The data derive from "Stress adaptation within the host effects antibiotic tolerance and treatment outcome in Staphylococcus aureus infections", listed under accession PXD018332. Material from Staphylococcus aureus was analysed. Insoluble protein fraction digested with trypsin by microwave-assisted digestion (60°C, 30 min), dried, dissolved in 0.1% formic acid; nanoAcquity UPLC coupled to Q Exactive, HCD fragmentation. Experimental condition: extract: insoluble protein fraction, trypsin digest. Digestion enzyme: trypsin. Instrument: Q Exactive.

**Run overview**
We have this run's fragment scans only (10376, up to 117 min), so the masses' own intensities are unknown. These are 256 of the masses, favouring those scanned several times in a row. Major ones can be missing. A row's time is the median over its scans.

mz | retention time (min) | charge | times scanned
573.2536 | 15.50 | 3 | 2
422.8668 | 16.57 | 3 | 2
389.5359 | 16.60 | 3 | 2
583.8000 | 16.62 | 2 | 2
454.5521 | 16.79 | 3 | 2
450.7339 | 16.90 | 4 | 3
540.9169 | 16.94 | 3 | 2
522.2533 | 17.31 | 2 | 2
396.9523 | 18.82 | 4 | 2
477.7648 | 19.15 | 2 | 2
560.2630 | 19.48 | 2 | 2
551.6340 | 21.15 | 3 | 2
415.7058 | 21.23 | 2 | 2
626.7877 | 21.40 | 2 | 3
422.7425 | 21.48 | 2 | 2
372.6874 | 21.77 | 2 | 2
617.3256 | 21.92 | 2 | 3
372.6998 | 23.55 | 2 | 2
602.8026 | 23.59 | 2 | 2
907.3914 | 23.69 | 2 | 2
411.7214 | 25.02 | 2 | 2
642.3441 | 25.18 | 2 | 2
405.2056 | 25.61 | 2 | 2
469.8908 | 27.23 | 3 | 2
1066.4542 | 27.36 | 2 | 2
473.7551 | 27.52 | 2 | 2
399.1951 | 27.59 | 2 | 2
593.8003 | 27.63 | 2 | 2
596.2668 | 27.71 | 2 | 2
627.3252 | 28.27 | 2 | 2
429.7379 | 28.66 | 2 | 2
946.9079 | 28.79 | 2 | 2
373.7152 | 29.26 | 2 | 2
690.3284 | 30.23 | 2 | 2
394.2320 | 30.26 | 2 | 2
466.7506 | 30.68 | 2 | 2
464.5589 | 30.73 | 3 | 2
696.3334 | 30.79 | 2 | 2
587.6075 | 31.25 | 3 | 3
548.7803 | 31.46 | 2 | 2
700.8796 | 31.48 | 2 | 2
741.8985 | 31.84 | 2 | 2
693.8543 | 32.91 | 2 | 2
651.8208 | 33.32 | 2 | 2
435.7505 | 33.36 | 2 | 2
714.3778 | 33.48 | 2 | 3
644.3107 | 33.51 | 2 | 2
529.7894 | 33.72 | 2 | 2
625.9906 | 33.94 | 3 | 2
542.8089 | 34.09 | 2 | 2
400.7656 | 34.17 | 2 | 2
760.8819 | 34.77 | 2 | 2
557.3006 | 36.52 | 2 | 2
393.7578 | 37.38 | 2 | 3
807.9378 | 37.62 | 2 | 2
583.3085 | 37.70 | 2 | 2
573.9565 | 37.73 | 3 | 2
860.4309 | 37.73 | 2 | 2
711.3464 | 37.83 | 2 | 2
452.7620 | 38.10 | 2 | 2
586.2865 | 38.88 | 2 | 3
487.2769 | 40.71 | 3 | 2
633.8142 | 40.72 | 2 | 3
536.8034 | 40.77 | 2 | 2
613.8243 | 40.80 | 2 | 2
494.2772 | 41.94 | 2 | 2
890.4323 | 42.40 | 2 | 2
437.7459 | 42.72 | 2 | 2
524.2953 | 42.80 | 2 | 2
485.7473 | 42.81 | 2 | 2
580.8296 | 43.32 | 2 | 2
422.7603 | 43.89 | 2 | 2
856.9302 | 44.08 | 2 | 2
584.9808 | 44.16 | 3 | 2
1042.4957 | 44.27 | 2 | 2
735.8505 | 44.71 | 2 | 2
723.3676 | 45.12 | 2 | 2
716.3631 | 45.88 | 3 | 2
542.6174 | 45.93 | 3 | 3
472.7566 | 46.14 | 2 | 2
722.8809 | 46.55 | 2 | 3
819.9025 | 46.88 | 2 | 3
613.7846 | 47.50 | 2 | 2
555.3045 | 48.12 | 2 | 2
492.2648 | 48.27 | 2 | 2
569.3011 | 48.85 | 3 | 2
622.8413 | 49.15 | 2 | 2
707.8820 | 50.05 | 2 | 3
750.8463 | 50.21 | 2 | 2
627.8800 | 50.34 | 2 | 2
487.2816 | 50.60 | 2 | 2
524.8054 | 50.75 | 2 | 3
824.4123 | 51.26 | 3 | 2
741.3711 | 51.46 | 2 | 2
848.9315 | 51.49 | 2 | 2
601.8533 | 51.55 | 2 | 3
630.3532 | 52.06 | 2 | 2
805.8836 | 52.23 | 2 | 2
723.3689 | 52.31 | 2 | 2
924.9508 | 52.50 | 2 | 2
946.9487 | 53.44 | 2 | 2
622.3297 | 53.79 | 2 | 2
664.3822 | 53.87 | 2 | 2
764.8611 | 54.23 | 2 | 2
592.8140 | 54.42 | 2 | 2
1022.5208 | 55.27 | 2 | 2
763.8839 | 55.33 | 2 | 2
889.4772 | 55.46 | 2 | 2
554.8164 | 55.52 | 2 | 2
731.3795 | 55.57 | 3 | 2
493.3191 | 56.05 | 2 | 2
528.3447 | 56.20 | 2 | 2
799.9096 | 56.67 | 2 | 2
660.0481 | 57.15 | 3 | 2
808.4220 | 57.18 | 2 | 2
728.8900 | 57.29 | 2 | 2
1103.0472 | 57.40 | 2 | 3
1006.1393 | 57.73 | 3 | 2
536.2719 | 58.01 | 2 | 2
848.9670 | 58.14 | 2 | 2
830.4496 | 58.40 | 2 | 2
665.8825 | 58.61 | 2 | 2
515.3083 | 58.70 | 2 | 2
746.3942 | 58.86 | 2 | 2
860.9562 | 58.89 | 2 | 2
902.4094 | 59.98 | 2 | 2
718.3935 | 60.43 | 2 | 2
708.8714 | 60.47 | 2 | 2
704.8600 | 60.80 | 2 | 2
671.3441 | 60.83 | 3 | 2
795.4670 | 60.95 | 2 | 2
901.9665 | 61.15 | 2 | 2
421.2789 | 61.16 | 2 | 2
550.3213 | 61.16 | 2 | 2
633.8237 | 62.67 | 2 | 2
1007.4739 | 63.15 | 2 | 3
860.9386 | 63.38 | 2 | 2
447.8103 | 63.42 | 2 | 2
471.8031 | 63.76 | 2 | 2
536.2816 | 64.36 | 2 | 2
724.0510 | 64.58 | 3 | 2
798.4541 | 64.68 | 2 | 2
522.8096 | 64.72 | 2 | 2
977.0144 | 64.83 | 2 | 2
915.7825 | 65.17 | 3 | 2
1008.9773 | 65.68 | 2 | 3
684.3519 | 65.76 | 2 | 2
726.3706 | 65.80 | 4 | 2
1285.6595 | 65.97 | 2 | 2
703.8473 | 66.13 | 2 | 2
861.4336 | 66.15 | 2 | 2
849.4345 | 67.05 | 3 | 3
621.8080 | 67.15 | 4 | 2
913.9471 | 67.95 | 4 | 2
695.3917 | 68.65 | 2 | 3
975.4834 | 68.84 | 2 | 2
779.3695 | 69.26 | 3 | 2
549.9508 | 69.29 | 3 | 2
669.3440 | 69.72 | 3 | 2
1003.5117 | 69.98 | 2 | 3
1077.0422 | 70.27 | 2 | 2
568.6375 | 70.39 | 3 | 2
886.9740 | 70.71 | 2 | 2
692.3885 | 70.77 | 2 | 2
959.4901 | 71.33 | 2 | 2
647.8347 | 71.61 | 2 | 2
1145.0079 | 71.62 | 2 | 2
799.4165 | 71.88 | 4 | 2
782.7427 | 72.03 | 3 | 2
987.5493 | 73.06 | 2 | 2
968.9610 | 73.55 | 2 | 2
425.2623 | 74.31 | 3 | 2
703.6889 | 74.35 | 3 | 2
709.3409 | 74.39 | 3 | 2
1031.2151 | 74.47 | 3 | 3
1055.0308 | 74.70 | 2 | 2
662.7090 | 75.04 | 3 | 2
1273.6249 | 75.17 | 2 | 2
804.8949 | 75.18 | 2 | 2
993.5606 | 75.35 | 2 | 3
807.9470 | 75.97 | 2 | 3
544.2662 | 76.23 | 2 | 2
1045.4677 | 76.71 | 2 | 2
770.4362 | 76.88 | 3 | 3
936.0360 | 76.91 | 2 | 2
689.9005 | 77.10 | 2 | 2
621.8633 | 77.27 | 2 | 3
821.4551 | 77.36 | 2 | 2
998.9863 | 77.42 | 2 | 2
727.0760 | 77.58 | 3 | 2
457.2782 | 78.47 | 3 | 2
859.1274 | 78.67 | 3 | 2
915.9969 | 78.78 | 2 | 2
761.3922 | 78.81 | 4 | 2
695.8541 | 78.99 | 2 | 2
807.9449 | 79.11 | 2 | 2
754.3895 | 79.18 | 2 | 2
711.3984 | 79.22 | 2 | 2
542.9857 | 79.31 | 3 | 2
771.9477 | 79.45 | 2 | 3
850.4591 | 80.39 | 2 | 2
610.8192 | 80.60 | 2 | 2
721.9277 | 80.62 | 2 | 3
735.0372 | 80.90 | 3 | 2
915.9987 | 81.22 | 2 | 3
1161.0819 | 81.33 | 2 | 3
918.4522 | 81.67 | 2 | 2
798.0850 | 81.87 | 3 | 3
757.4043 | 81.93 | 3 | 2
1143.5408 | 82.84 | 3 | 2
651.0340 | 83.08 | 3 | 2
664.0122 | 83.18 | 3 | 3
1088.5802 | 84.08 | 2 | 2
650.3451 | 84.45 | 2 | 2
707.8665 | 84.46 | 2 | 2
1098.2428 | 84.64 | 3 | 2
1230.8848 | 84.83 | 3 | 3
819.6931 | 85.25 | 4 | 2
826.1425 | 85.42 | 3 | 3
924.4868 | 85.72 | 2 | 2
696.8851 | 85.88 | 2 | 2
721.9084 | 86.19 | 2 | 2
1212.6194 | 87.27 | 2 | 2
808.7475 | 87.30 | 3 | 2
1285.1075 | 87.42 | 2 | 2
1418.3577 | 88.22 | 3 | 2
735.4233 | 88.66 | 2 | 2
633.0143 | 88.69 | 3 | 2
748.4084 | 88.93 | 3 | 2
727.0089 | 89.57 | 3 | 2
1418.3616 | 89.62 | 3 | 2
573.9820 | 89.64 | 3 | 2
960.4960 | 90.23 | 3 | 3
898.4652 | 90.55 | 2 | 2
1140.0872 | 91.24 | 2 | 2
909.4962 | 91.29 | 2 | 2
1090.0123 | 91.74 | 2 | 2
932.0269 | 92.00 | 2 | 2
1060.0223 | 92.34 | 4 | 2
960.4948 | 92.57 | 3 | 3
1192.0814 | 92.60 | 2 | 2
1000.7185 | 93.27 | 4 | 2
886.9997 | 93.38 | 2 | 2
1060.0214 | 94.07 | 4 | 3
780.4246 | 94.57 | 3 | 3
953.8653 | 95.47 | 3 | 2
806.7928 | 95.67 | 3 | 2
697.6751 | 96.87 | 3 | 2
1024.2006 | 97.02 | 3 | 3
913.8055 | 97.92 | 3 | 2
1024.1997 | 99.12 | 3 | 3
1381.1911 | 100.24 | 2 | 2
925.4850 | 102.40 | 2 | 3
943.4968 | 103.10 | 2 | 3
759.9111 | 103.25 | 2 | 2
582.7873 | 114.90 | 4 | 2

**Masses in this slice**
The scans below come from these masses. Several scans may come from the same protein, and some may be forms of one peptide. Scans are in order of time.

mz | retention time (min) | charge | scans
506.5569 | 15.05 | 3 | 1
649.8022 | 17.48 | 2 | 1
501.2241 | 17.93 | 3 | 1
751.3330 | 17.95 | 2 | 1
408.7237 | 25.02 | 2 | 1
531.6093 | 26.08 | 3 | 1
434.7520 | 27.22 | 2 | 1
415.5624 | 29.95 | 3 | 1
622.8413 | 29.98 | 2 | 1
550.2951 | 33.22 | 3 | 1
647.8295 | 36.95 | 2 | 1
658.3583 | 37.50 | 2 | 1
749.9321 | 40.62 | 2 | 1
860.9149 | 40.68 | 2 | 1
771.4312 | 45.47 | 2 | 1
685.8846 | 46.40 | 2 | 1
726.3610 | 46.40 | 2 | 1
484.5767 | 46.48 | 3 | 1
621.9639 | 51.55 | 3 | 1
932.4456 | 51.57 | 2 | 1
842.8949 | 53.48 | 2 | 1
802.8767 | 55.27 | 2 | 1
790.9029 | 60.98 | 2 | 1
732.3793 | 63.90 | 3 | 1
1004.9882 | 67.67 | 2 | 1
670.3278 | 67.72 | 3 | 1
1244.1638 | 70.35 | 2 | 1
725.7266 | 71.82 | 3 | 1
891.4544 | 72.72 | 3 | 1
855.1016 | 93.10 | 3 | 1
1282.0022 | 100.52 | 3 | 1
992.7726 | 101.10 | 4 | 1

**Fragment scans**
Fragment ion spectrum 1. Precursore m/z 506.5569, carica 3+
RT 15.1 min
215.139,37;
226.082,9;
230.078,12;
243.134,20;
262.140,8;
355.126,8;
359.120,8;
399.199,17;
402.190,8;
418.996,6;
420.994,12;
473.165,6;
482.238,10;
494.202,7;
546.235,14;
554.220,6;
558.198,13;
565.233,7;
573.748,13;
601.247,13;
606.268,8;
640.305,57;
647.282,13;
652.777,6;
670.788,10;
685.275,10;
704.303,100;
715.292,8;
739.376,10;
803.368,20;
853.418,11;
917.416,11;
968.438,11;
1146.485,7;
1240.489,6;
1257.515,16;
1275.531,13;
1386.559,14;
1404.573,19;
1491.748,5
Interpretation: IEENDNVGTM[Oxidation]HDK - 0.99
Protein: Methionyl-tRNA formyltransferase (fmt, P64136)
Peak annotations: a2 215.139, internal ND 230.078, b2 243.134, y2 262.140, internal END 359.120, y3 399.199, y7^2 402.190, internal ENDN 473.165, y4-CH4SO 482.238, y4 546.235, y10-NH3^2 565.233, y10^2 573.748, b5 601.247, y6-CH4SO 640.305, y5 647.282, y6 704.303, b6 715.292, y7-CH4SO 739.376, y7 803.368, y8-CH4SO 853.418, y8 917.416, y10 1146.485, y11-H2O 1257.515, y11 1275.531, y12-H2O 1386.559, y12 1404.573

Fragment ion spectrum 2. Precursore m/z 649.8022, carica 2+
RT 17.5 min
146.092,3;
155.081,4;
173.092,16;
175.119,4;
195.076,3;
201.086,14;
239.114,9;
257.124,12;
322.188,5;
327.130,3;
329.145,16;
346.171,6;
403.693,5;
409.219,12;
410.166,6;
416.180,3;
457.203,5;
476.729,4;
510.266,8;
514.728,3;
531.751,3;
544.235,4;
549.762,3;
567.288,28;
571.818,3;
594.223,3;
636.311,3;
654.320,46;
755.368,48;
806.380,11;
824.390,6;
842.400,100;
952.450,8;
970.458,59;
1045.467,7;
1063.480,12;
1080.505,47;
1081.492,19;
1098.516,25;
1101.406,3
Interpretation: AEQQSTSGTSFR - 0.99
Protein: Formimidoylglutamase (hutG, P63570)
Peak annotations: a2 173.092, y1 175.119, b2 201.086, internal QQ 257.124, y2 322.188, b3 329.145, y3 409.219, b4 457.203, y9-H2O^2 476.729, y4 510.266, b5 544.235, y10^2 549.762, y5 567.288, y6-H2O 636.311, y6 654.320, y7 755.368, y8-H2O 824.390, y8 842.400, y9-H2O 952.450, y9 970.458, y10-H2O 1080.505, y10-NH3 1081.492, y10 1098.516

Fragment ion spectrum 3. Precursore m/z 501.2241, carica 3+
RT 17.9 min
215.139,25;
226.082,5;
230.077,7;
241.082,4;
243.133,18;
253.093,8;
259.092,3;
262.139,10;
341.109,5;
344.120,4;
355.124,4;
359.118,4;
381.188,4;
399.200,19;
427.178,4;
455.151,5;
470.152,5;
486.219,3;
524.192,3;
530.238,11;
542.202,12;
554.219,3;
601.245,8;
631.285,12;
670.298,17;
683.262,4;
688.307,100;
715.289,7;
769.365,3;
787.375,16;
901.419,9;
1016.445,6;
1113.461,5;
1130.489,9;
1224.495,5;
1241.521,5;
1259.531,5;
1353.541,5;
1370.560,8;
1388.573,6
Against scan 1, the neutral mass is about 16.00 Da lighter. Recurring here: scan 1's b2, b5, b6, y2 and y3. Moved by the same mass: scan 1's y4 to 530.238, y5 to 631.285, y6 to 688.307, y7 to 787.375, y8 to 901.419.
Interpretation: IEENDNVGTMHDK - 0.99
Protein: Methionyl-tRNA formyltransferase (fmt, P64136)
Peak annotations: a2 215.139, internal ND 230.077, internal EE-H2O 241.082, b2 243.133, internal HD 253.093, internal EE 259.092, y2 262.139, internal END-H2O 341.109, internal NDN 344.120, internal END 359.118, y3-H2O 381.188, y3 399.200, internal GTMH 427.178, b4 486.219, y4 530.238, b5 601.245, y5 631.285, y6-H2O 670.298, y6 688.307, b6 715.289, y7-H2O 769.365, y7 787.375, y8 901.419, y9 1016.445, y10-NH3 1113.461, y10 1130.489, y11-H2O 1241.521, y11 1259.531, y12-H2O 1370.560, y12 1388.573

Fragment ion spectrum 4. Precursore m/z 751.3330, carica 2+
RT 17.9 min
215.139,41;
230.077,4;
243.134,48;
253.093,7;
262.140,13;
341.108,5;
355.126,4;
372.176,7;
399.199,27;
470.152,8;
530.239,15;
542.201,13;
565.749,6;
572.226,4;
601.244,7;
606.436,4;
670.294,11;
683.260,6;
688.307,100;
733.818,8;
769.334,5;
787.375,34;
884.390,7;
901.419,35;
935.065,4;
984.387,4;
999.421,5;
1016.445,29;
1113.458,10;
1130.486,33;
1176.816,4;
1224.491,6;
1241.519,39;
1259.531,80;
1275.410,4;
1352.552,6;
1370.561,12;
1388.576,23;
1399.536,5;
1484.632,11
The same neutral mass as scan 3, in a different charge state and at about the same time. The peaks in common include scan 3's y4, y6, y7, y8, y9, y10, y11 and y12.
Interpretation: IEENDNVGTMHDK - 0.99
Protein: Methionyl-tRNA formyltransferase (fmt, P64136)
Peak annotations: a2 215.139, internal ND 230.077, b2 243.134, internal HD 253.093, y2 262.140, b3 372.176, y3 399.199, y4 530.239, y10^2 565.749, b5 601.244, y6-H2O 670.294, y6 688.307, y7 787.375, y8-NH3 884.390, y8 901.419, y9-NH3 999.421, y9 1016.445, y10-NH3 1113.458, y10 1130.486, y11-H2O 1241.519, y11 1259.531, y12-H2O 1370.561, y12 1388.576

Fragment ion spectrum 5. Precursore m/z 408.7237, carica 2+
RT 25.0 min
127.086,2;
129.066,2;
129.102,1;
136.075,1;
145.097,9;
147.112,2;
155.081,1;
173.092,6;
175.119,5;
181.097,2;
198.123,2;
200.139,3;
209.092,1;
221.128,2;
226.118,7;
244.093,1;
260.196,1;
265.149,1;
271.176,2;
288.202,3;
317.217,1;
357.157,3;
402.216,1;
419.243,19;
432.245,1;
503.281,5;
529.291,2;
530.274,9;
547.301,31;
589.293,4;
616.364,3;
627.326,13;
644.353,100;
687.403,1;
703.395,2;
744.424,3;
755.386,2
Interpretation: ATPQMLR - 0.99
Protein: 3-oxoacyl-[acyl-carrier-protein] reductase FabG (fabG, P0A0H9)
Peak annotations: a2 145.097, b2-H2O 155.081, b2 173.092, y1 175.119, internal PQ-CO 198.123, internal PQ 226.118, y2-NH3 271.176, y2 288.202, internal PQM 357.157, y3-NH3 402.216, y3 419.243, y4-H2O 529.291, y4-NH3 530.274, y4 547.301, y5-NH3 627.326, y5 644.353

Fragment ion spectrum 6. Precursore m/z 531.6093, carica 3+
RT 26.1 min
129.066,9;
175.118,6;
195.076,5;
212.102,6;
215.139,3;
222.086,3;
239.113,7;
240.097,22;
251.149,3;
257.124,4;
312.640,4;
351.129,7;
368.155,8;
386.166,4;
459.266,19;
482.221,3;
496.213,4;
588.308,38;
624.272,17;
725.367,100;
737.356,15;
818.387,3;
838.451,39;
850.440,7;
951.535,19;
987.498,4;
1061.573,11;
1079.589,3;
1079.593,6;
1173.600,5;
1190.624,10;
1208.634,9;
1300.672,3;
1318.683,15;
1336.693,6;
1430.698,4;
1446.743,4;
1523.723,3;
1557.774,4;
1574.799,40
Interpretation: QQQEQIIHEANVR - 0.99
Protein: ATP synthase subunit b (atpF, Q99SF1)
Peak annotations: y1 175.118, b2-H2O 239.113, b2-NH3 240.097, internal IH 251.149, b2 257.124, b3-NH3 368.155, internal QQE 386.166, y4 459.266, b4-H2O 496.213, y5 588.308, b5-H2O 624.272, y6 725.367, b6-H2O 737.356, y7 838.451, b7-H2O 850.440, y8 951.535, b8-H2O 987.498, y9-H2O 1061.573, y9 1079.593, y10-H2O 1190.624, y10 1208.634, y11-H2O 1318.683, y11 1336.693, y12-H2O 1446.743

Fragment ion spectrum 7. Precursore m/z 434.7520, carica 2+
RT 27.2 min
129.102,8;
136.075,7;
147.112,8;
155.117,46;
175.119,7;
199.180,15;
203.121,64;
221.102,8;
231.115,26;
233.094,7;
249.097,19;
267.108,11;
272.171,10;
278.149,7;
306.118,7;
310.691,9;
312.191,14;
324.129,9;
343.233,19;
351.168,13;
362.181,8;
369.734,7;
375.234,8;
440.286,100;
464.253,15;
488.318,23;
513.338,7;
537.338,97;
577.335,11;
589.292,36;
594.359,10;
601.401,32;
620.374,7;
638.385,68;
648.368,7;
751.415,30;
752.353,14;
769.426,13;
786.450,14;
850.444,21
Interpretation: VMTPPPVK - 0.99
Protein: Methionyl-tRNA formyltransferase (fmt, P64136)
Peak annotations: y1-H2O 129.102, y1 147.112, a2 203.121, b2 231.115, internal MT 233.094, y6-H2O^2 310.691, y3 343.233, y4 440.286, y5 537.338, y6-H2O 620.374, y6 638.385, y7-H2O 751.415, y7 769.426

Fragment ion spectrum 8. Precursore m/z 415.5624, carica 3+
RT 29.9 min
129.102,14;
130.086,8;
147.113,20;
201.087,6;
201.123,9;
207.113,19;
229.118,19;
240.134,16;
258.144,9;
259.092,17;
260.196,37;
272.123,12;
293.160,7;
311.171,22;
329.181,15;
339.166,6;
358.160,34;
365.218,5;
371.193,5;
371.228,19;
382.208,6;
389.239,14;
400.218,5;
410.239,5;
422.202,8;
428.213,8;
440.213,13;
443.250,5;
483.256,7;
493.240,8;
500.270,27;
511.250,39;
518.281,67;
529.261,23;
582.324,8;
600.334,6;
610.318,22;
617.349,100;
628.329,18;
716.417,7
Interpretation: EKAEAVVEEIK - 0.99
Protein: 3-oxoacyl-[acyl-carrier-protein] reductase FabG (fabG, P0A0H9)
Peak annotations: y1-H2O 129.102, y1-NH3 130.086, y1 147.113, internal AE 201.087, internal VE-CO 201.123, internal VE 229.118, b2-H2O 240.134, b2 258.144, internal EE 259.092, y2 260.196, internal AEA 272.123, b3-H2O 311.171, b3 329.181, internal VEE 358.160, internal AEAV 371.193, y3-H2O 371.228, y3 389.239, internal KAEA 400.218, b4-H2O 440.213, b9^2 493.240, y4-H2O 500.270, b5-H2O 511.250, y4 518.281, b5 529.261, a6 600.334, b6-H2O 610.318, y5 617.349, b6 628.329, y6 716.417

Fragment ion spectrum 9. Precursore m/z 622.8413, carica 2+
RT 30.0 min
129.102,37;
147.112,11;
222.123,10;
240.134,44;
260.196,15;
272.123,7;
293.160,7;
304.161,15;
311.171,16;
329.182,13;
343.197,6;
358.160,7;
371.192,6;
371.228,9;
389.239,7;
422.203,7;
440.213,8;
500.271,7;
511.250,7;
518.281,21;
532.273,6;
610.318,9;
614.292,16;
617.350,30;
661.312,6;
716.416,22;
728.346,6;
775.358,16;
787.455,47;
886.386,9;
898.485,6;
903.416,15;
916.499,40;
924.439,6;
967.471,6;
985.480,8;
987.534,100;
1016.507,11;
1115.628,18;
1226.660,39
The same neutral mass as scan 8, in a different charge state and at about the same time. Shared peaks include that scan's b3, y1, y2, y3, y4, y5 and y6.
Interpretation: EKAEAVVEEIK - 0.99
Protein: 3-oxoacyl-[acyl-carrier-protein] reductase FabG (fabG, P0A0H9)
Peak annotations: y1-H2O 129.102, y1 147.112, b2-H2O 240.134, y2 260.196, internal AEA 272.123, b3-H2O 311.171, b3 329.182, internal VEE 358.160, internal AEAV 371.192, y3-H2O 371.228, y3 389.239, b4-H2O 440.213, y4-H2O 500.271, b5-H2O 511.250, y4 518.281, b6-H2O 610.318, y5 617.350, y6 716.416, y7 787.455, y8-H2O 898.485, y8 916.499, b9-H2O 967.471, b9 985.480, y9 987.534, y10 1115.628

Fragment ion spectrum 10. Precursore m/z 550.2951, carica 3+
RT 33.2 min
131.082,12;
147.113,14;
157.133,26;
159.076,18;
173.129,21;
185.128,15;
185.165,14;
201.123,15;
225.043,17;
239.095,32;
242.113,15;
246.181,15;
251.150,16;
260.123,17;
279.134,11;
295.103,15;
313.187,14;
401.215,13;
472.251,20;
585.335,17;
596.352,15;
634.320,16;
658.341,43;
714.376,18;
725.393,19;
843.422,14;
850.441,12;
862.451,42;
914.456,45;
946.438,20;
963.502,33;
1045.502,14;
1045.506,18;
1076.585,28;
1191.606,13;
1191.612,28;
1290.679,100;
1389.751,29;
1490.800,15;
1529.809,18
Interpretation: TGTVVDLTHEGHGVVK - 0.99
Protein: Uncharacterized RNA methyltransferase SAV1897 (SAV1897, Q99SY9)
Peak annotations: a2 131.082, y1 147.113, b2 159.076, y3^2 173.129, internal TV 201.123, b3-H2O 242.113, y2 246.181, b3 260.123, y6 596.352, y7 725.393, y8 862.451, y9 963.502, y10 1076.585, y11 1191.612, y12 1290.679, y13 1389.751, y14 1490.800, y15-H2O 1529.809

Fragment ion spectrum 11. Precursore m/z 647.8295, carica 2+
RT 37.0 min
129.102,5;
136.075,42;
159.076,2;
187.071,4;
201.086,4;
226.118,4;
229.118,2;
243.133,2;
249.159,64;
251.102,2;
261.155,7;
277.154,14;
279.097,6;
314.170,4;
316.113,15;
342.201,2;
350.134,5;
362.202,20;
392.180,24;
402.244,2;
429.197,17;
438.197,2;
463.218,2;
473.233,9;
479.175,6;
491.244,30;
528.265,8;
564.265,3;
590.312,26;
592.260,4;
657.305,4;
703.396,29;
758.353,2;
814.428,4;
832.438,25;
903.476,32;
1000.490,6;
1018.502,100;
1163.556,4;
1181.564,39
Interpretation: IYDAELVETNK - 0.99
Protein: Methionyl-tRNA formyltransferase (fmt, P64136)
Peak annotations: y1-H2O 129.102, immonium Y 136.075, internal DA-CO 159.076, internal DA 187.071, internal AE 201.086, internal VE 229.118, internal EL 243.133, a2 249.159, internal YD-CO 251.102, y2 261.155, b2 277.154, internal YD 279.097, internal AEL 314.170, internal DAE 316.113, internal ELV 342.201, internal YDA 350.134, y3 362.202, b3 392.180, internal DAEL 429.197, b4 463.218, y4-H2O 473.233, internal YDAE 479.175, y4 491.244, a5 564.265, y5 590.312, b5 592.260, y6 703.396, y7-H2O 814.428, y7 832.438, y8 903.476, y9-H2O 1000.490, y9 1018.502, y10-H2O 1163.556, y10 1181.564

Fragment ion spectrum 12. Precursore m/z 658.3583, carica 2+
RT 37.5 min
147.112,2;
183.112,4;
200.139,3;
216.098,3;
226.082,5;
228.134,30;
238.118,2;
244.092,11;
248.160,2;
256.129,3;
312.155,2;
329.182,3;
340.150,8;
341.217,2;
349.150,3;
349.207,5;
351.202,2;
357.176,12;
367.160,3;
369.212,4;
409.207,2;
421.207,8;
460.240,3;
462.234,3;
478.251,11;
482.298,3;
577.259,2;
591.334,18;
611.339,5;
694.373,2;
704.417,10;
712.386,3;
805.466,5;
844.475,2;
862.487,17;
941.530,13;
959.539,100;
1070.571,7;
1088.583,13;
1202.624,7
Interpretation: INEPGTIIETTK - 0.99
Protein: Methionyl-tRNA formyltransferase (fmt, P64136)
Peak annotations: y1 147.112, a2 200.139, internal NE-CO 216.098, internal NE-H2O 226.082, b2 228.134, internal PGT-H2O 238.118, internal NE 244.092, y2 248.160, internal PGT 256.129, a3 329.182, b3-NH3 340.150, y3 349.207, b3 357.176, internal PGTI 369.212, y4-H2O 460.240, y4 478.251, internal PGTII 482.298, y5 591.334, internal PGTIIE 611.339, y6 704.417, y7 805.466, y8-H2O 844.475, y8 862.487, y9-H2O 941.530, y9 959.539, y10-H2O 1070.571, y10 1088.583, y11 1202.624

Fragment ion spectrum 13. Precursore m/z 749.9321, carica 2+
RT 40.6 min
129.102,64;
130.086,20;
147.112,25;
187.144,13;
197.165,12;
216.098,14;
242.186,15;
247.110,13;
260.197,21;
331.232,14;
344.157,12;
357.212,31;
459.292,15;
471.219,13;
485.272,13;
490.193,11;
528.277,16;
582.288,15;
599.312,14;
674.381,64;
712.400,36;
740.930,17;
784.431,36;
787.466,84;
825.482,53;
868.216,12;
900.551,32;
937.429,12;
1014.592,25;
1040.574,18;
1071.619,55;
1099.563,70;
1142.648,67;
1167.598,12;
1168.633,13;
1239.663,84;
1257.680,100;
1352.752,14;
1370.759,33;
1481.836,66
Interpretation: KLDAGNIISQQAIK - 0.99
Protein: Methionyl-tRNA formyltransferase (fmt, P64136)
Peak annotations: y1-H2O 129.102, y1-NH3 130.086, y1 147.112, internal SQ 216.098, b2 242.186, y2 260.197, y3 331.232, internal SQQ 344.157, b3 357.212, y4 459.292, b5 485.272, b6-NH3 582.288, b6 599.312, y6 674.381, b7 712.400, parent-H2O^2 740.930, y7 787.466, b8 825.482, y8 900.551, y9 1014.592, b10 1040.574, y10 1071.619, y11 1142.648, b11 1168.633, b12 1239.663, y12 1257.680, b13 1352.752, y13 1370.759

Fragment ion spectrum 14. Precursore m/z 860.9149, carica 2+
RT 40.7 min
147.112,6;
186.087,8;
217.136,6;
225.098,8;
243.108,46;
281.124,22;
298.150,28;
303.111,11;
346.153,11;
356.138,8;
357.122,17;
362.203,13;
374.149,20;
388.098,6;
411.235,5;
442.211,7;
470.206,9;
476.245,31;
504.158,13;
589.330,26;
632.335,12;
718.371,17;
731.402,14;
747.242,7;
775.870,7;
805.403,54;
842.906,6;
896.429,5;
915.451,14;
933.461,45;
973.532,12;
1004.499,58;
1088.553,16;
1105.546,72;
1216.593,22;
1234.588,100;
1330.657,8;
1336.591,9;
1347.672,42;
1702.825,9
Interpretation: ANGMIETAQSEINSQK - 0.99
Protein: ATP synthase subunit b (atpF, Q99SF1)
Peak annotations: y1 147.112, b2 186.087, b3-H2O 225.098, b3 243.108, internal NGM 303.111, a4 346.153, b4-H2O 356.138, b4-NH3 357.122, y3 362.203, b4 374.149, b5-NH3 470.206, y4 476.245, y5 589.330, y6 718.371, y7 805.403, y8-H2O 915.451, y8 933.461, y9 1004.499, y10 1105.546, y11 1234.588, y12-NH3 1330.657, y12 1347.672

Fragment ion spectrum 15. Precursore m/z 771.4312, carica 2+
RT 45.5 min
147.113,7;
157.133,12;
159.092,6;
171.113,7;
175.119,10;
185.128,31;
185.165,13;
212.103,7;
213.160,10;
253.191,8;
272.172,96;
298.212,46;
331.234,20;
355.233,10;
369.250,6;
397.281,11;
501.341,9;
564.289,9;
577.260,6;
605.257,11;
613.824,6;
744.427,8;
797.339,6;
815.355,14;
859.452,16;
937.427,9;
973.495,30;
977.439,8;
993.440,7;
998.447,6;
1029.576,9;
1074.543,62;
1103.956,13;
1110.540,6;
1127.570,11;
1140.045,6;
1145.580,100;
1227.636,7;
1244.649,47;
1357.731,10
Interpretation: AIIVATNDNEAVAIK - 0.99
Protein: Methionyl-tRNA formyltransferase (fmt, P64136)
Peak annotations: y1 147.113, a2 157.133, internal VA 171.113, b2 185.128, internal IV-CO 185.165, internal IV 213.160, b3 298.212, y3 331.234, internal AVAI 355.233, b4 397.281, y5 501.341, y11-H2O^2 564.289, y12-H2O^2 613.824, y7 744.427, y8 859.452, y9 973.495, y10 1074.543, y11-H2O 1127.570, y11 1145.580, y12 1244.649, y13 1357.731

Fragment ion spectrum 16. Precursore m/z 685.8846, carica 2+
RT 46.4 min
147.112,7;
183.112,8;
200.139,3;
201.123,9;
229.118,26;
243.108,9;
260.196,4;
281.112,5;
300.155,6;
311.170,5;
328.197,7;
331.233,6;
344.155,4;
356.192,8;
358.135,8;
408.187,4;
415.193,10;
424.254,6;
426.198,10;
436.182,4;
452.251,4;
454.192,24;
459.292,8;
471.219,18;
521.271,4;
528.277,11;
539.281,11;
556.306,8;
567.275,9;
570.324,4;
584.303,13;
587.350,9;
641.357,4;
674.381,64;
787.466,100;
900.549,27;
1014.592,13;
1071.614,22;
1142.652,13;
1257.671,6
Compared with scan 13, the neutral mass is about 128.10 Da lighter. Shared peaks include scan 13's y4, y6, y7, y8, y9, y10, y11 and y12. Moved by the same mass: that scan's b3 to 229.118 (b2 here), b6 to 471.219 (b5 here), b7 to 584.303 (b6 here).
Interpretation: LDAGNIISQQAIK - 0.99
Protein: Methionyl-tRNA formyltransferase (fmt, P64136)
Peak annotations: y1 147.112, a2 201.123, b2 229.118, internal AGN 243.108, y2 260.196, b3 300.155, y3 331.233, internal SQQ 344.155, internal AGNI 356.192, internal DAGN 358.135, internal SQQA 415.193, b5-NH3 454.192, y4 459.292, b5 471.219, a6 556.306, b6-NH3 567.275, y5-NH3 570.324, b6 584.303, y5 587.350, y6 674.381, y7 787.466, y8 900.549, y9 1014.592, y10 1071.614, y11 1142.652, y12 1257.671

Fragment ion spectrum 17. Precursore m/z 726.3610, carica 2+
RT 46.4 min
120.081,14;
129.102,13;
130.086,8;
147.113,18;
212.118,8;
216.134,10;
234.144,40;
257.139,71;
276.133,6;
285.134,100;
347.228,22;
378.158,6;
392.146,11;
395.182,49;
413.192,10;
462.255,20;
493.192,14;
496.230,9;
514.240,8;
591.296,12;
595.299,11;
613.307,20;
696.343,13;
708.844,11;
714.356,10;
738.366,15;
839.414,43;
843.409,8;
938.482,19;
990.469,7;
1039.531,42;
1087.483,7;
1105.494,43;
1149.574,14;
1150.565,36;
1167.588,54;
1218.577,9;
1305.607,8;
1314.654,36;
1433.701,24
Interpretation: HFQTVTFEDLSK - 0.99
Protein: Formimidoylglutamase (hutG, P63570)
Peak annotations: immonium F 120.081, y1-H2O 129.102, y1-NH3 130.086, y1 147.113, y2-H2O 216.134, y2 234.144, a2 257.139, internal FQ 276.133, b2 285.134, y3 347.228, internal FED 392.146, b3-H2O 395.182, b3 413.192, y4 462.255, internal TFED 493.192, b4-H2O 496.230, b4 514.240, y5 591.296, b5-H2O 595.299, b5 613.307, b6-H2O 696.343, b6 714.356, y6 738.366, y7 839.414, b7-H2O 843.409, y8 938.482, b8 990.469, y9 1039.531, b9-H2O 1087.483, b9 1105.494, y10-H2O 1149.574, y10-NH3 1150.565, y10 1167.588, b10 1218.577, b11 1305.607, y11 1314.654

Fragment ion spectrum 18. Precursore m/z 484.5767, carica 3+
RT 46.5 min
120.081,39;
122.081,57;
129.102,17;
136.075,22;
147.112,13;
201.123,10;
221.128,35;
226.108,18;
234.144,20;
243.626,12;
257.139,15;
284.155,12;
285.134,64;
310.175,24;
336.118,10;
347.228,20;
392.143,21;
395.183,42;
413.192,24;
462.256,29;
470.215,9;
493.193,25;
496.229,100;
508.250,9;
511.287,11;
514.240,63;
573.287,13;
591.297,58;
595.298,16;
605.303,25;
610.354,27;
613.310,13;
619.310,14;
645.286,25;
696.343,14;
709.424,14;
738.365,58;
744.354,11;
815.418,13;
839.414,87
The same neutral mass as scan 17, in a different charge state and at about the same time. Recurring here: that scan's b5, y1, y2, y3, y4, y5, y6 and y7.
Interpretation: HFQTVTFEDLSK - 0.99
Protein: Formimidoylglutamase (hutG, P63570)
Peak annotations: immonium F 120.081, y1-H2O 129.102, y1 147.112, internal TV 201.123, y2 234.144, a2 257.139, b2 285.134, y3 347.228, internal FED 392.143, b3-H2O 395.183, b3 413.192, y4 462.256, internal TFED 493.193, b4-H2O 496.229, b4 514.240, y5-H2O 573.287, y5 591.297, b5-H2O 595.298, b5 613.310, b6-H2O 696.343, y6 738.365, y7 839.414

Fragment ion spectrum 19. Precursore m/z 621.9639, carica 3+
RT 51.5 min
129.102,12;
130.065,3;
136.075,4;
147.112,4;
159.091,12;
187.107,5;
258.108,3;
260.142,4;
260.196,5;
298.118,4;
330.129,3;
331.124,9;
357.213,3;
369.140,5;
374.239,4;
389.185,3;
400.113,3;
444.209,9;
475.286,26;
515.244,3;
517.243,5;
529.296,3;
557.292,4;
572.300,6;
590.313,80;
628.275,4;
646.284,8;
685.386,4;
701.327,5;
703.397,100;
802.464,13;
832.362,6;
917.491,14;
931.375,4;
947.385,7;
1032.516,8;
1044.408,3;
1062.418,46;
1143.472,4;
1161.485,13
Interpretation: MKEQEWDDVIDTNLK - 0.99
Protein: 3-oxoacyl-[acyl-carrier-protein] reductase FabG (fabG, P0A0H9)
Peak annotations: y1-H2O 129.102, y1 147.112, immonium W 159.091, internal EQ 258.108, b2 260.142, y2 260.196, internal DDV 330.129, internal DTN 331.124, y3-NH3 357.213, y3 374.239, b3 389.185, internal IDTN 444.209, y4 475.286, internal KEQE 515.244, b4 517.243, y5-H2O 572.300, y5 590.313, b5-H2O 628.275, b5 646.284, y6-H2O 685.386, y6 703.397, y7 802.464, b6 832.362, y8 917.491, b7 947.385, y9 1032.516, b8-H2O 1044.408, b8 1062.418, b9-H2O 1143.472, b9 1161.485

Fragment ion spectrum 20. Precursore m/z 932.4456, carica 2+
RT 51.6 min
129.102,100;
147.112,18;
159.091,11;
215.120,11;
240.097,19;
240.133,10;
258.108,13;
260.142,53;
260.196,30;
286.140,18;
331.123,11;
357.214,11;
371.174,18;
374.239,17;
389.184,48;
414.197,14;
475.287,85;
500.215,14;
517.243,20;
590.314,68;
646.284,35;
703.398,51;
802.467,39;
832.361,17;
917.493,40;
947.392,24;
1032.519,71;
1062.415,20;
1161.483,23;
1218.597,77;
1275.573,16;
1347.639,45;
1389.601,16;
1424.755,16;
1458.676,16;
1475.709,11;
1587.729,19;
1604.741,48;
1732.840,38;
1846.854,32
The same neutral mass as scan 19, at another charge and at about the same time. Shared peaks include that scan's y2, y3, y4, y5, y6, y7, y8 and y9.
Interpretation: MKEQEWDDVIDTNLK - 0.99
Protein: 3-oxoacyl-[acyl-carrier-protein] reductase FabG (fabG, P0A0H9)
Peak annotations: y1-H2O 129.102, y1 147.112, immonium W 159.091, internal EQ-H2O 240.097, internal EQ 258.108, b2 260.142, y2 260.196, internal DTN 331.123, y3-NH3 357.214, b3-H2O 371.174, y3 374.239, b3 389.184, y4 475.287, b4-NH3 500.215, b4 517.243, y5 590.314, b5 646.284, y6 703.398, y7 802.467, b6 832.361, y8 917.493, b7 947.392, y9 1032.519, b8 1062.415, b9 1161.483, y10 1218.597, y11 1347.639, b11 1389.601, y12-NH3 1458.676, y12 1475.709, y13 1604.741, y14 1732.840

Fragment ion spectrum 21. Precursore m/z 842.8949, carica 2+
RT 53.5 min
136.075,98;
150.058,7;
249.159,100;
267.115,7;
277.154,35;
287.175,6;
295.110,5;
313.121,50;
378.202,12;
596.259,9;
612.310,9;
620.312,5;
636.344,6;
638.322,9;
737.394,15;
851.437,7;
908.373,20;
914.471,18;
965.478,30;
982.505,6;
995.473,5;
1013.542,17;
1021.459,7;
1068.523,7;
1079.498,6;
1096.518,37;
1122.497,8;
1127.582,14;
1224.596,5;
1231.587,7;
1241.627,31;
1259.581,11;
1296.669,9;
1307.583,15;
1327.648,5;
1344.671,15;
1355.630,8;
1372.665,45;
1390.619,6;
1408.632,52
Interpretation: YITGQTIHVNGGMYM - 0.99
Protein: 3-oxoacyl-[acyl-carrier-protein] reductase FabG (fabG, P0A0H9)
Peak annotations: immonium Y 136.075, y1 150.058, a2 249.159, b2 277.154, y2-H2O 295.110, y2 313.121, b3 378.202, b12-H2O^2 612.310, y8 908.373, b8 914.471, b9 1013.542, y9 1021.459, y10 1122.497, b10 1127.582, b12-NH3 1224.596, b12 1241.627, y12 1307.583, a13 1344.671, b13-NH3 1355.630, b13 1372.665, y13-H2O 1390.619, y13 1408.632

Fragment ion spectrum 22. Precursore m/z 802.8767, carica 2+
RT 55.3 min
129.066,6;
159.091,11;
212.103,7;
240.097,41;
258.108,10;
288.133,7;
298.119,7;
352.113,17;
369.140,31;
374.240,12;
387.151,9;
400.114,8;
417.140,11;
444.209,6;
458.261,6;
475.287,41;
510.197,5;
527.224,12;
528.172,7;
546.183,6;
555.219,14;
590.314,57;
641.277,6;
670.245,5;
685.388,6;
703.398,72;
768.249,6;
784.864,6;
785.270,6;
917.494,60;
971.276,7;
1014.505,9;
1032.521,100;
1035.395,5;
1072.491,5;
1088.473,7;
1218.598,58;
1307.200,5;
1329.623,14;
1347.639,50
Against scan 19, this peptide measures about 259.13 Da lighter. The peaks in common include that scan's y3, y4, y5, y6, y8 and y9. Moved by the same mass: that scan's b4 to 258.108 (b2 here), b5 to 387.151 (b3 here).
Interpretation: EQEWDDVIDTNLK - 0.99
Protein: 3-oxoacyl-[acyl-carrier-protein] reductase FabG (fabG, P0A0H9)
Peak annotations: immonium W 159.091, b2-H2O 240.097, b2 258.108, b3-H2O 369.140, y3 374.240, b3 387.151, internal WDD 417.140, internal IDTN 444.209, y4-NH3 458.261, y4 475.287, internal EWDD 546.183, b4-H2O 555.219, y5 590.314, b5-H2O 670.245, y6-H2O 685.388, y6 703.398, b6-H2O 785.270, y8 917.494, y9-H2O 1014.505, y9 1032.521, y10 1218.598, y11-H2O 1329.623, y11 1347.639

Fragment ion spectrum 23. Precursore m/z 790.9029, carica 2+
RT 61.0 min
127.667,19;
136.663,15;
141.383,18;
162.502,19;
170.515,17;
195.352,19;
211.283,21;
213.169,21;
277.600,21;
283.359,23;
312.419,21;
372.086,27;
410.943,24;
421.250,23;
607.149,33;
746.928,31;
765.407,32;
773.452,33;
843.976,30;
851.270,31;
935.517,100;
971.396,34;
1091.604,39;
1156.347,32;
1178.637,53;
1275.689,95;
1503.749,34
Interpretation: SSMPSGVGILGYAVDK - 0.90
Protein: Formimidoylglutamase (hutG, P63570)
Peak annotations: y7 765.407, y9 935.517, y11 1091.604, y12 1178.637, y13 1275.689

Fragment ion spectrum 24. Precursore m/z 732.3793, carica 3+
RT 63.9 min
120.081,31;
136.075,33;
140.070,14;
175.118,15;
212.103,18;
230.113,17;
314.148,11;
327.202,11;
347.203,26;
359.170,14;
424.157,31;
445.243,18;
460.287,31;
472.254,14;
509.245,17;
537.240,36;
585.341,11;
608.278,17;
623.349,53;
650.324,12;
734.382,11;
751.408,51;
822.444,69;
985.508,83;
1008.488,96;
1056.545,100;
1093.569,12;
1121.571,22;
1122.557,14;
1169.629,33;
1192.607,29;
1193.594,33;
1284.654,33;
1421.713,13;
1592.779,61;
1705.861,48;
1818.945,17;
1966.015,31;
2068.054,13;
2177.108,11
Interpretation: QTFLLGGGHDIAYAQYLATR - 0.99
Protein: Formimidoylglutamase (hutG, P63570)
Peak annotations: immonium F 120.081, immonium Y 136.075, y1 175.118, b2-H2O 212.103, b2 230.113, y3 347.203, b3-H2O 359.170, y4 460.287, b4-H2O 472.254, b5-H2O 585.341, y5 623.349, y6-NH3 734.382, y6 751.408, y7 822.444, y8 985.508, b10-H2O 1008.488, y9 1056.545, b11-H2O 1121.571, b11-NH3 1122.557, y10 1169.629, b12-H2O 1192.607, b12-NH3 1193.594, y11 1284.654, y12 1421.713, y15 1592.779, y16 1705.861, y17 1818.945, y18 1966.015

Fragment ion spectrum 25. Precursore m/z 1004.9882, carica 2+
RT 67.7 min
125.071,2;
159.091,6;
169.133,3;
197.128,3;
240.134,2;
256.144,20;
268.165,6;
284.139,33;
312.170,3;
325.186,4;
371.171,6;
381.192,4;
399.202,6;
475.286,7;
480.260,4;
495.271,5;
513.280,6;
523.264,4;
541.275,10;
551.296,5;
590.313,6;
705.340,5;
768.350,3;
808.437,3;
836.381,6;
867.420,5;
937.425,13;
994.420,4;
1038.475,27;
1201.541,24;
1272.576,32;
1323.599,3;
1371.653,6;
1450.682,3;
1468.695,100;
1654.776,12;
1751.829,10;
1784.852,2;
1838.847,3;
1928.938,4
Interpretation: GLSPWPVAYTTMDDTNLK - 0.99
Protein: Methionyl-tRNA formyltransferase (fmt, P64136)
Peak annotations: immonium W 159.091, internal PV-CO 169.133, internal PV 197.128, b3-H2O 240.134, internal PW-CO 256.144, internal PVA 268.165, internal PW 284.139, internal SPW 371.171, internal PWP 381.192, y4 475.286, internal PWPV 480.260, a5 513.280, b5-H2O 523.264, b5 541.275, internal PWPVA 551.296, y5 590.313, y6 705.340, b8 808.437, y7 836.381, y15-H2O^2 867.420, y8 937.425, y9 1038.475, y10 1201.541, y11 1272.576, y12 1371.653, y13-H2O 1450.682, y13 1468.695, y14 1654.776, y15 1751.829, y16 1838.847

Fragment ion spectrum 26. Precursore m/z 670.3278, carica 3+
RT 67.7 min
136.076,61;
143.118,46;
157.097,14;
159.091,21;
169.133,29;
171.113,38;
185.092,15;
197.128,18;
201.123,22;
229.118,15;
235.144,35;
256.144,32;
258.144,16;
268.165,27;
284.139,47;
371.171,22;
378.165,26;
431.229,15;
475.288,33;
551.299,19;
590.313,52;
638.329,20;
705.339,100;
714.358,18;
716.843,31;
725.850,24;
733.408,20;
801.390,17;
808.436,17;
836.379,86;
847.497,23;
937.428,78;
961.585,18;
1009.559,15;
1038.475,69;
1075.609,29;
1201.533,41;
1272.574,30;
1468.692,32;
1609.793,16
Same neutral mass as scan 25, in a different charge state and at about the same time. The peaks in common include that scan's y5, y6, y7, y8, y9, y10, y11 and y13.
Interpretation: GLSPWPVAYTTMDDTNLK - 0.99
Protein: Methionyl-tRNA formyltransferase (fmt, P64136)
Peak annotations: immonium Y 136.076, a2 143.118, internal SP-CO 157.097, immonium W 159.091, internal PV-CO 169.133, b2 171.113, internal SP 185.092, internal PV 197.128, internal LS 201.123, internal PW-CO 256.144, b3 258.144, internal PVA 268.165, internal PW 284.139, internal SPW 371.171, internal PVAY 431.229, y4 475.288, internal PWPVA 551.299, y5 590.313, b6 638.329, y6 705.339, internal PWPVAY 714.358, y13-H2O^2 725.850, b8 808.436, y7 836.379, y8 937.428, y9 1038.475, y10 1201.533, y11 1272.574, y13 1468.692

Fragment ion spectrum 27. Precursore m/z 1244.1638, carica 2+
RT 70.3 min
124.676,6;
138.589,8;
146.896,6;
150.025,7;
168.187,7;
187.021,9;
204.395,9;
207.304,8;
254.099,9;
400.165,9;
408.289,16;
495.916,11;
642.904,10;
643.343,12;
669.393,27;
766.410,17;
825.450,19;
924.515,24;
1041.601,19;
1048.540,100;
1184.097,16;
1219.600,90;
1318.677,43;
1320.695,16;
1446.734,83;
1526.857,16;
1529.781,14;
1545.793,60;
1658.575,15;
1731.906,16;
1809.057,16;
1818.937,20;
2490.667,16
Interpretation: SGAIINLSSVVGAVGNPGQANYVATK - 0.90
Protein: 3-oxoacyl-[acyl-carrier-protein] reductase FabG (fabG, P0A0H9)
Peak annotations: b7 669.393, y7 766.410, b9-H2O 825.450, b10-H2O 924.515, b11 1041.601, y10 1048.540, y12 1219.600, y13 1318.677, y15 1446.734, y16 1545.793, y18 1731.906, y19 1818.937

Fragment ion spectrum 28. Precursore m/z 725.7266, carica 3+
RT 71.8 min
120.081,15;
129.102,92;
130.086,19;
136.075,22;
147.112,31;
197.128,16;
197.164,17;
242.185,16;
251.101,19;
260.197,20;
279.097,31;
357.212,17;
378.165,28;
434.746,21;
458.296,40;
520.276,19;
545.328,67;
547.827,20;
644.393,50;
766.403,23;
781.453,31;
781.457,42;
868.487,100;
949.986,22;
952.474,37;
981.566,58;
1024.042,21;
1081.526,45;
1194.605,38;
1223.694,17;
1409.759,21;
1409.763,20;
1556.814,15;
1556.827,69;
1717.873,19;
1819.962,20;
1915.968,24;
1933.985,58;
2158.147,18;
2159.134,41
Interpretation: KIDYVFADELLSHVSPTIK - 0.99
Protein: Formimidoylglutamase (hutG, P63570)
Peak annotations: immonium F 120.081, y1-H2O 129.102, y1-NH3 130.086, immonium Y 136.075, y1 147.112, b2 242.185, internal DY-CO 251.101, y2 260.197, internal DY 279.097, b3 357.212, internal DYV 378.165, y8^2 434.746, y4 458.296, b4 520.276, y5 545.328, y10^2 547.827, y6 644.393, b6 766.403, y7 781.457, y8 868.487, b17-NH3^2 949.986, b8 952.474, y9 981.566, y18^2 1024.042, b9 1081.526, b10 1194.605, y11 1223.694, y13 1409.763, y14 1556.827, b15 1717.873, b17 1915.968, y17 1933.985

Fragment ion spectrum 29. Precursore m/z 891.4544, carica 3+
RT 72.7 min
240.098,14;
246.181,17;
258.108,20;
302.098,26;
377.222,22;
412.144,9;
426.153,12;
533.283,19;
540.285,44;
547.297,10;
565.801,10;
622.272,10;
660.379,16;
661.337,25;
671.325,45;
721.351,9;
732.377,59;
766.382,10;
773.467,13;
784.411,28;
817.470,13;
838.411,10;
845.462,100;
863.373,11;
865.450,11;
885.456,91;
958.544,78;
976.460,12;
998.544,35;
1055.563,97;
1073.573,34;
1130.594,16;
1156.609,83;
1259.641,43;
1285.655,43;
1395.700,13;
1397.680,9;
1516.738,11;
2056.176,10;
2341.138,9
Interpretation: GGAPIHQAIIDGEQETGITIMYMVK - 0.99
Protein: Methionyl-tRNA formyltransferase (fmt, P64136)
Peak annotations: internal EQ-H2O 240.098, y2 246.181, internal EQ 258.108, internal DGE 302.098, y3 377.222, internal MYM 426.153, b6 533.283, y4 540.285, internal PIHQA 547.297, b12^2 565.801, internal PIHQAI 660.379, b7 661.337, y5 671.325, b8 732.377, y6 784.411, a9 817.470, b9 845.462, y7 885.456, b10 958.544, y8 998.544, y9 1055.563, b11 1073.573, b12 1130.594, y10 1156.609, b13 1259.641, y11 1285.655, y12-H2O 1395.700, b15 1516.738

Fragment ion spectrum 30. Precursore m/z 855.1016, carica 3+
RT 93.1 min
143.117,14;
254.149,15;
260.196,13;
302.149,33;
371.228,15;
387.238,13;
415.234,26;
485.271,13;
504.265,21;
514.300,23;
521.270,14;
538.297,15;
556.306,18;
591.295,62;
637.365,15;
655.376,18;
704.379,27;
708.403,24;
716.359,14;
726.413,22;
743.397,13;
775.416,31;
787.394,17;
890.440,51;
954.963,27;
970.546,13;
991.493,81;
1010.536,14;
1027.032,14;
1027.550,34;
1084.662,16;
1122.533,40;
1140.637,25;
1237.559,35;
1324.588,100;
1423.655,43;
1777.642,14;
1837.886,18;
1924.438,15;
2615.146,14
Interpretation: GITVNAVAPGFIVSDMTDALSDELK - 0.99
Protein: 3-oxoacyl-[acyl-carrier-protein] reductase FabG (fabG, P0A0H9)
Peak annotations: a2 143.117, b3-H2O 254.149, y2 260.196, internal PGF 302.149, b4 371.228, internal PGFI 415.234, b5 485.271, y4 504.265, internal PGFIV 514.300, b6-H2O 538.297, b6 556.306, y5 591.295, b7-H2O 637.365, b7 655.376, y6 704.379, b8-H2O 708.403, b8 726.413, y7 775.416, y8 890.440, y18^2 954.963, y9 991.493, b11-NH3 1010.536, b11 1027.550, y10 1122.533, b12 1140.637, y11 1237.559, y12 1324.588, y13 1423.655, y17 1837.886

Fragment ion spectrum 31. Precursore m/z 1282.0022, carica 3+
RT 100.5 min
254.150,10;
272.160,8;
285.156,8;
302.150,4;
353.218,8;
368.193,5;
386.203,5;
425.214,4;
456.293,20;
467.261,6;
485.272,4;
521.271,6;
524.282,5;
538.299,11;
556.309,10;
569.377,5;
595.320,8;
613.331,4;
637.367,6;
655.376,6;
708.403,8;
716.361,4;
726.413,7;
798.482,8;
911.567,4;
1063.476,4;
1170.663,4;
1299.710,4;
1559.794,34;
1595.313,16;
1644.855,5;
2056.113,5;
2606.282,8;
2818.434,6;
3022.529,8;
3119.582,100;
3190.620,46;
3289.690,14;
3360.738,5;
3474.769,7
Against scan 30, this peptide measures about 1280.70 Da heavier. The peaks in common include that scan's b5, b6, b7 and b8. Shifted by that mass, divided by the ion's charge: that scan's y7 to 2056.113 (y18 here), y18^2 to 1595.313 (y29^2 here).
Interpretation: GITVNAVAPGFIVSDMTDALSDELKEQMLTQIPLAR - 0.90
Protein: 3-oxoacyl-[acyl-carrier-protein] reductase FabG (fabG, P0A0H9)
Peak annotations: b3-H2O 254.150, b3 272.160, internal VNA 285.156, internal PGF 302.150, b4-H2O 353.218, internal KEQ-H2O 368.193, internal KEQ 386.203, y4 456.293, b5-H2O 467.261, b5 485.272, b6-H2O 538.299, b6 556.309, y5 569.377, b7-H2O 637.367, b7 655.376, b8-H2O 708.403, b8 726.413, y7 798.482, y8 911.567, y10 1170.663, y11 1299.710, y28^2 1559.794, y29^2 1595.313, y30^2 1644.855, y18 2056.113

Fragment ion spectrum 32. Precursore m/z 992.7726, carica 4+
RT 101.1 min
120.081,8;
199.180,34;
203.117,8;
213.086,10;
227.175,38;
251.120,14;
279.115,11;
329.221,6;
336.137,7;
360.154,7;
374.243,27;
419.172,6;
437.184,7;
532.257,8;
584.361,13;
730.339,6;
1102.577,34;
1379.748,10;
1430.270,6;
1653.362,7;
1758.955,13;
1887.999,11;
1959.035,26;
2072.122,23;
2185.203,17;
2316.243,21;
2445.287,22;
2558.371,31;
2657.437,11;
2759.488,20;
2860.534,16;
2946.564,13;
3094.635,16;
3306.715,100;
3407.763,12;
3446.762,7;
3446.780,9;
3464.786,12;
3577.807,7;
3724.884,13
Interpretation: IIFMGTPDFSTTVLEMLIAEHDVIAVVTQPDRPVGR - 0.90
Protein: Methionyl-tRNA formyltransferase (fmt, P64136)
Peak annotations: immonium F 120.081, a2 199.180, internal PD 213.086, b2 227.175, internal FM-CO 251.120, internal FM 279.115, internal FMG 336.137, internal PDF 360.154, b3 374.243, internal FMGT 437.184, y5 584.361, y30^3 1102.577, y25^2 1379.748, y26^2 1430.270, y30^2 1653.362, y16 1758.955, y17 1887.999, y18 1959.035, y19 2072.122, y20 2185.203, y21 2316.243, y22 2445.287, y23 2558.371, y24 2657.437, y27 2946.564, y32-NH3 3446.762, y33-NH3 3577.807, y34-NH3 3724.884

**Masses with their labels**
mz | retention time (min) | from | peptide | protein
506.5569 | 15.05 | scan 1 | IEENDNVGTM[Oxidation]HDK | fmt
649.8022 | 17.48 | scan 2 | AEQQSTSGTSFR | hutG
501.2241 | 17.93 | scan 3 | IEENDNVGTMHDK | fmt
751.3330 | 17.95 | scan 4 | IEENDNVGTMHDK | fmt
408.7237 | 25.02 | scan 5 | ATPQMLR | fabG
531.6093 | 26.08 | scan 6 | QQQEQIIHEANVR | atpF
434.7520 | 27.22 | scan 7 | VMTPPPVK | fmt
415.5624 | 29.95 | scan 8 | EKAEAVVEEIK | fabG
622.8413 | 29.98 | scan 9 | EKAEAVVEEIK | fabG
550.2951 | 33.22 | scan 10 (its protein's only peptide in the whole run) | TGTVVDLTHEGHGVVK | SAV1897 (rests on one peptide)
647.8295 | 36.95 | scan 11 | IYDAELVETNK | fmt
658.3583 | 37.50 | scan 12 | INEPGTIIETTK | fmt
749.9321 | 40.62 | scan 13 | KLDAGNIISQQAIK | fmt
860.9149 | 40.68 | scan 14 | ANGMIETAQSEINSQK | atpF
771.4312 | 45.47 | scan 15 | AIIVATNDNEAVAIK | fmt
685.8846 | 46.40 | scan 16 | LDAGNIISQQAIK | fmt
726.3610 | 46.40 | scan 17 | HFQTVTFEDLSK | hutG
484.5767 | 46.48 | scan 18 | HFQTVTFEDLSK | hutG
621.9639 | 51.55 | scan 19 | MKEQEWDDVIDTNLK | fabG
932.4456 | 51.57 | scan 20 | MKEQEWDDVIDTNLK | fabG
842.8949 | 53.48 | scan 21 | YITGQTIHVNGGMYM | fabG
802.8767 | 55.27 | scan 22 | EQEWDDVIDTNLK | fabG
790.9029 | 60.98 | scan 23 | SSMPSGVGILGYAVDK | hutG
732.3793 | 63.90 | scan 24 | QTFLLGGGHDIAYAQYLATR | hutG
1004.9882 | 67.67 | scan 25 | GLSPWPVAYTTMDDTNLK | fmt
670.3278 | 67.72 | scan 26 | GLSPWPVAYTTMDDTNLK | fmt
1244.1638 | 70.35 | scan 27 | SGAIINLSSVVGAVGNPGQANYVATK | fabG
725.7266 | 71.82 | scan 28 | KIDYVFADELLSHVSPTIK | hutG
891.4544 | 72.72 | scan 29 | GGAPIHQAIIDGEQETGITIMYMVK | fmt
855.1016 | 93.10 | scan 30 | GITVNAVAPGFIVSDMTDALSDELK | fabG
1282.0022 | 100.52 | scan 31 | GITVNAVAPGFIVSDMTDALSDELKEQMLTQIPLAR | fabG
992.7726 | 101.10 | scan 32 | IIFMGTPDFSTTVLEMLIAEHDVIAVVTQPDRPVGR | fmt

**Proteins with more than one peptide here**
- Scans 1, 3, 4, 7, 11, 12, 13, 15, 16, 25, 26, 29 and 32: 10 peptides of Methionyl-tRNA formyltransferase (fmt, P64136). These scans cover residues 4-39, 42-49, 116-167, 226-266 and 268-282 of its 311 residues.
- Scans 2, 17, 18, 23, 24 and 28: 5 peptides of Formimidoylglutamase (hutG, P63570). These scans cover residues 25-36, 40-55, 122-141, 162-173 and 206-224 of its 311 residues.
- Scans 5, 8, 9, 19, 20, 21, 22, 27, 30 and 31: 8 peptides of 3-oxoacyl-[acyl-carrier-protein] reductase FabG (fabG, P0A0H9). These scans cover residues 40-50, 101-115, 124-130, 133-158, 176-211 and 232-246 of its 246 residues.
- Scans 6 and 14: 2 peptides of ATP synthase subunit b (atpF, Q99SF1). These scans cover residues 99-127 of its 173 residues.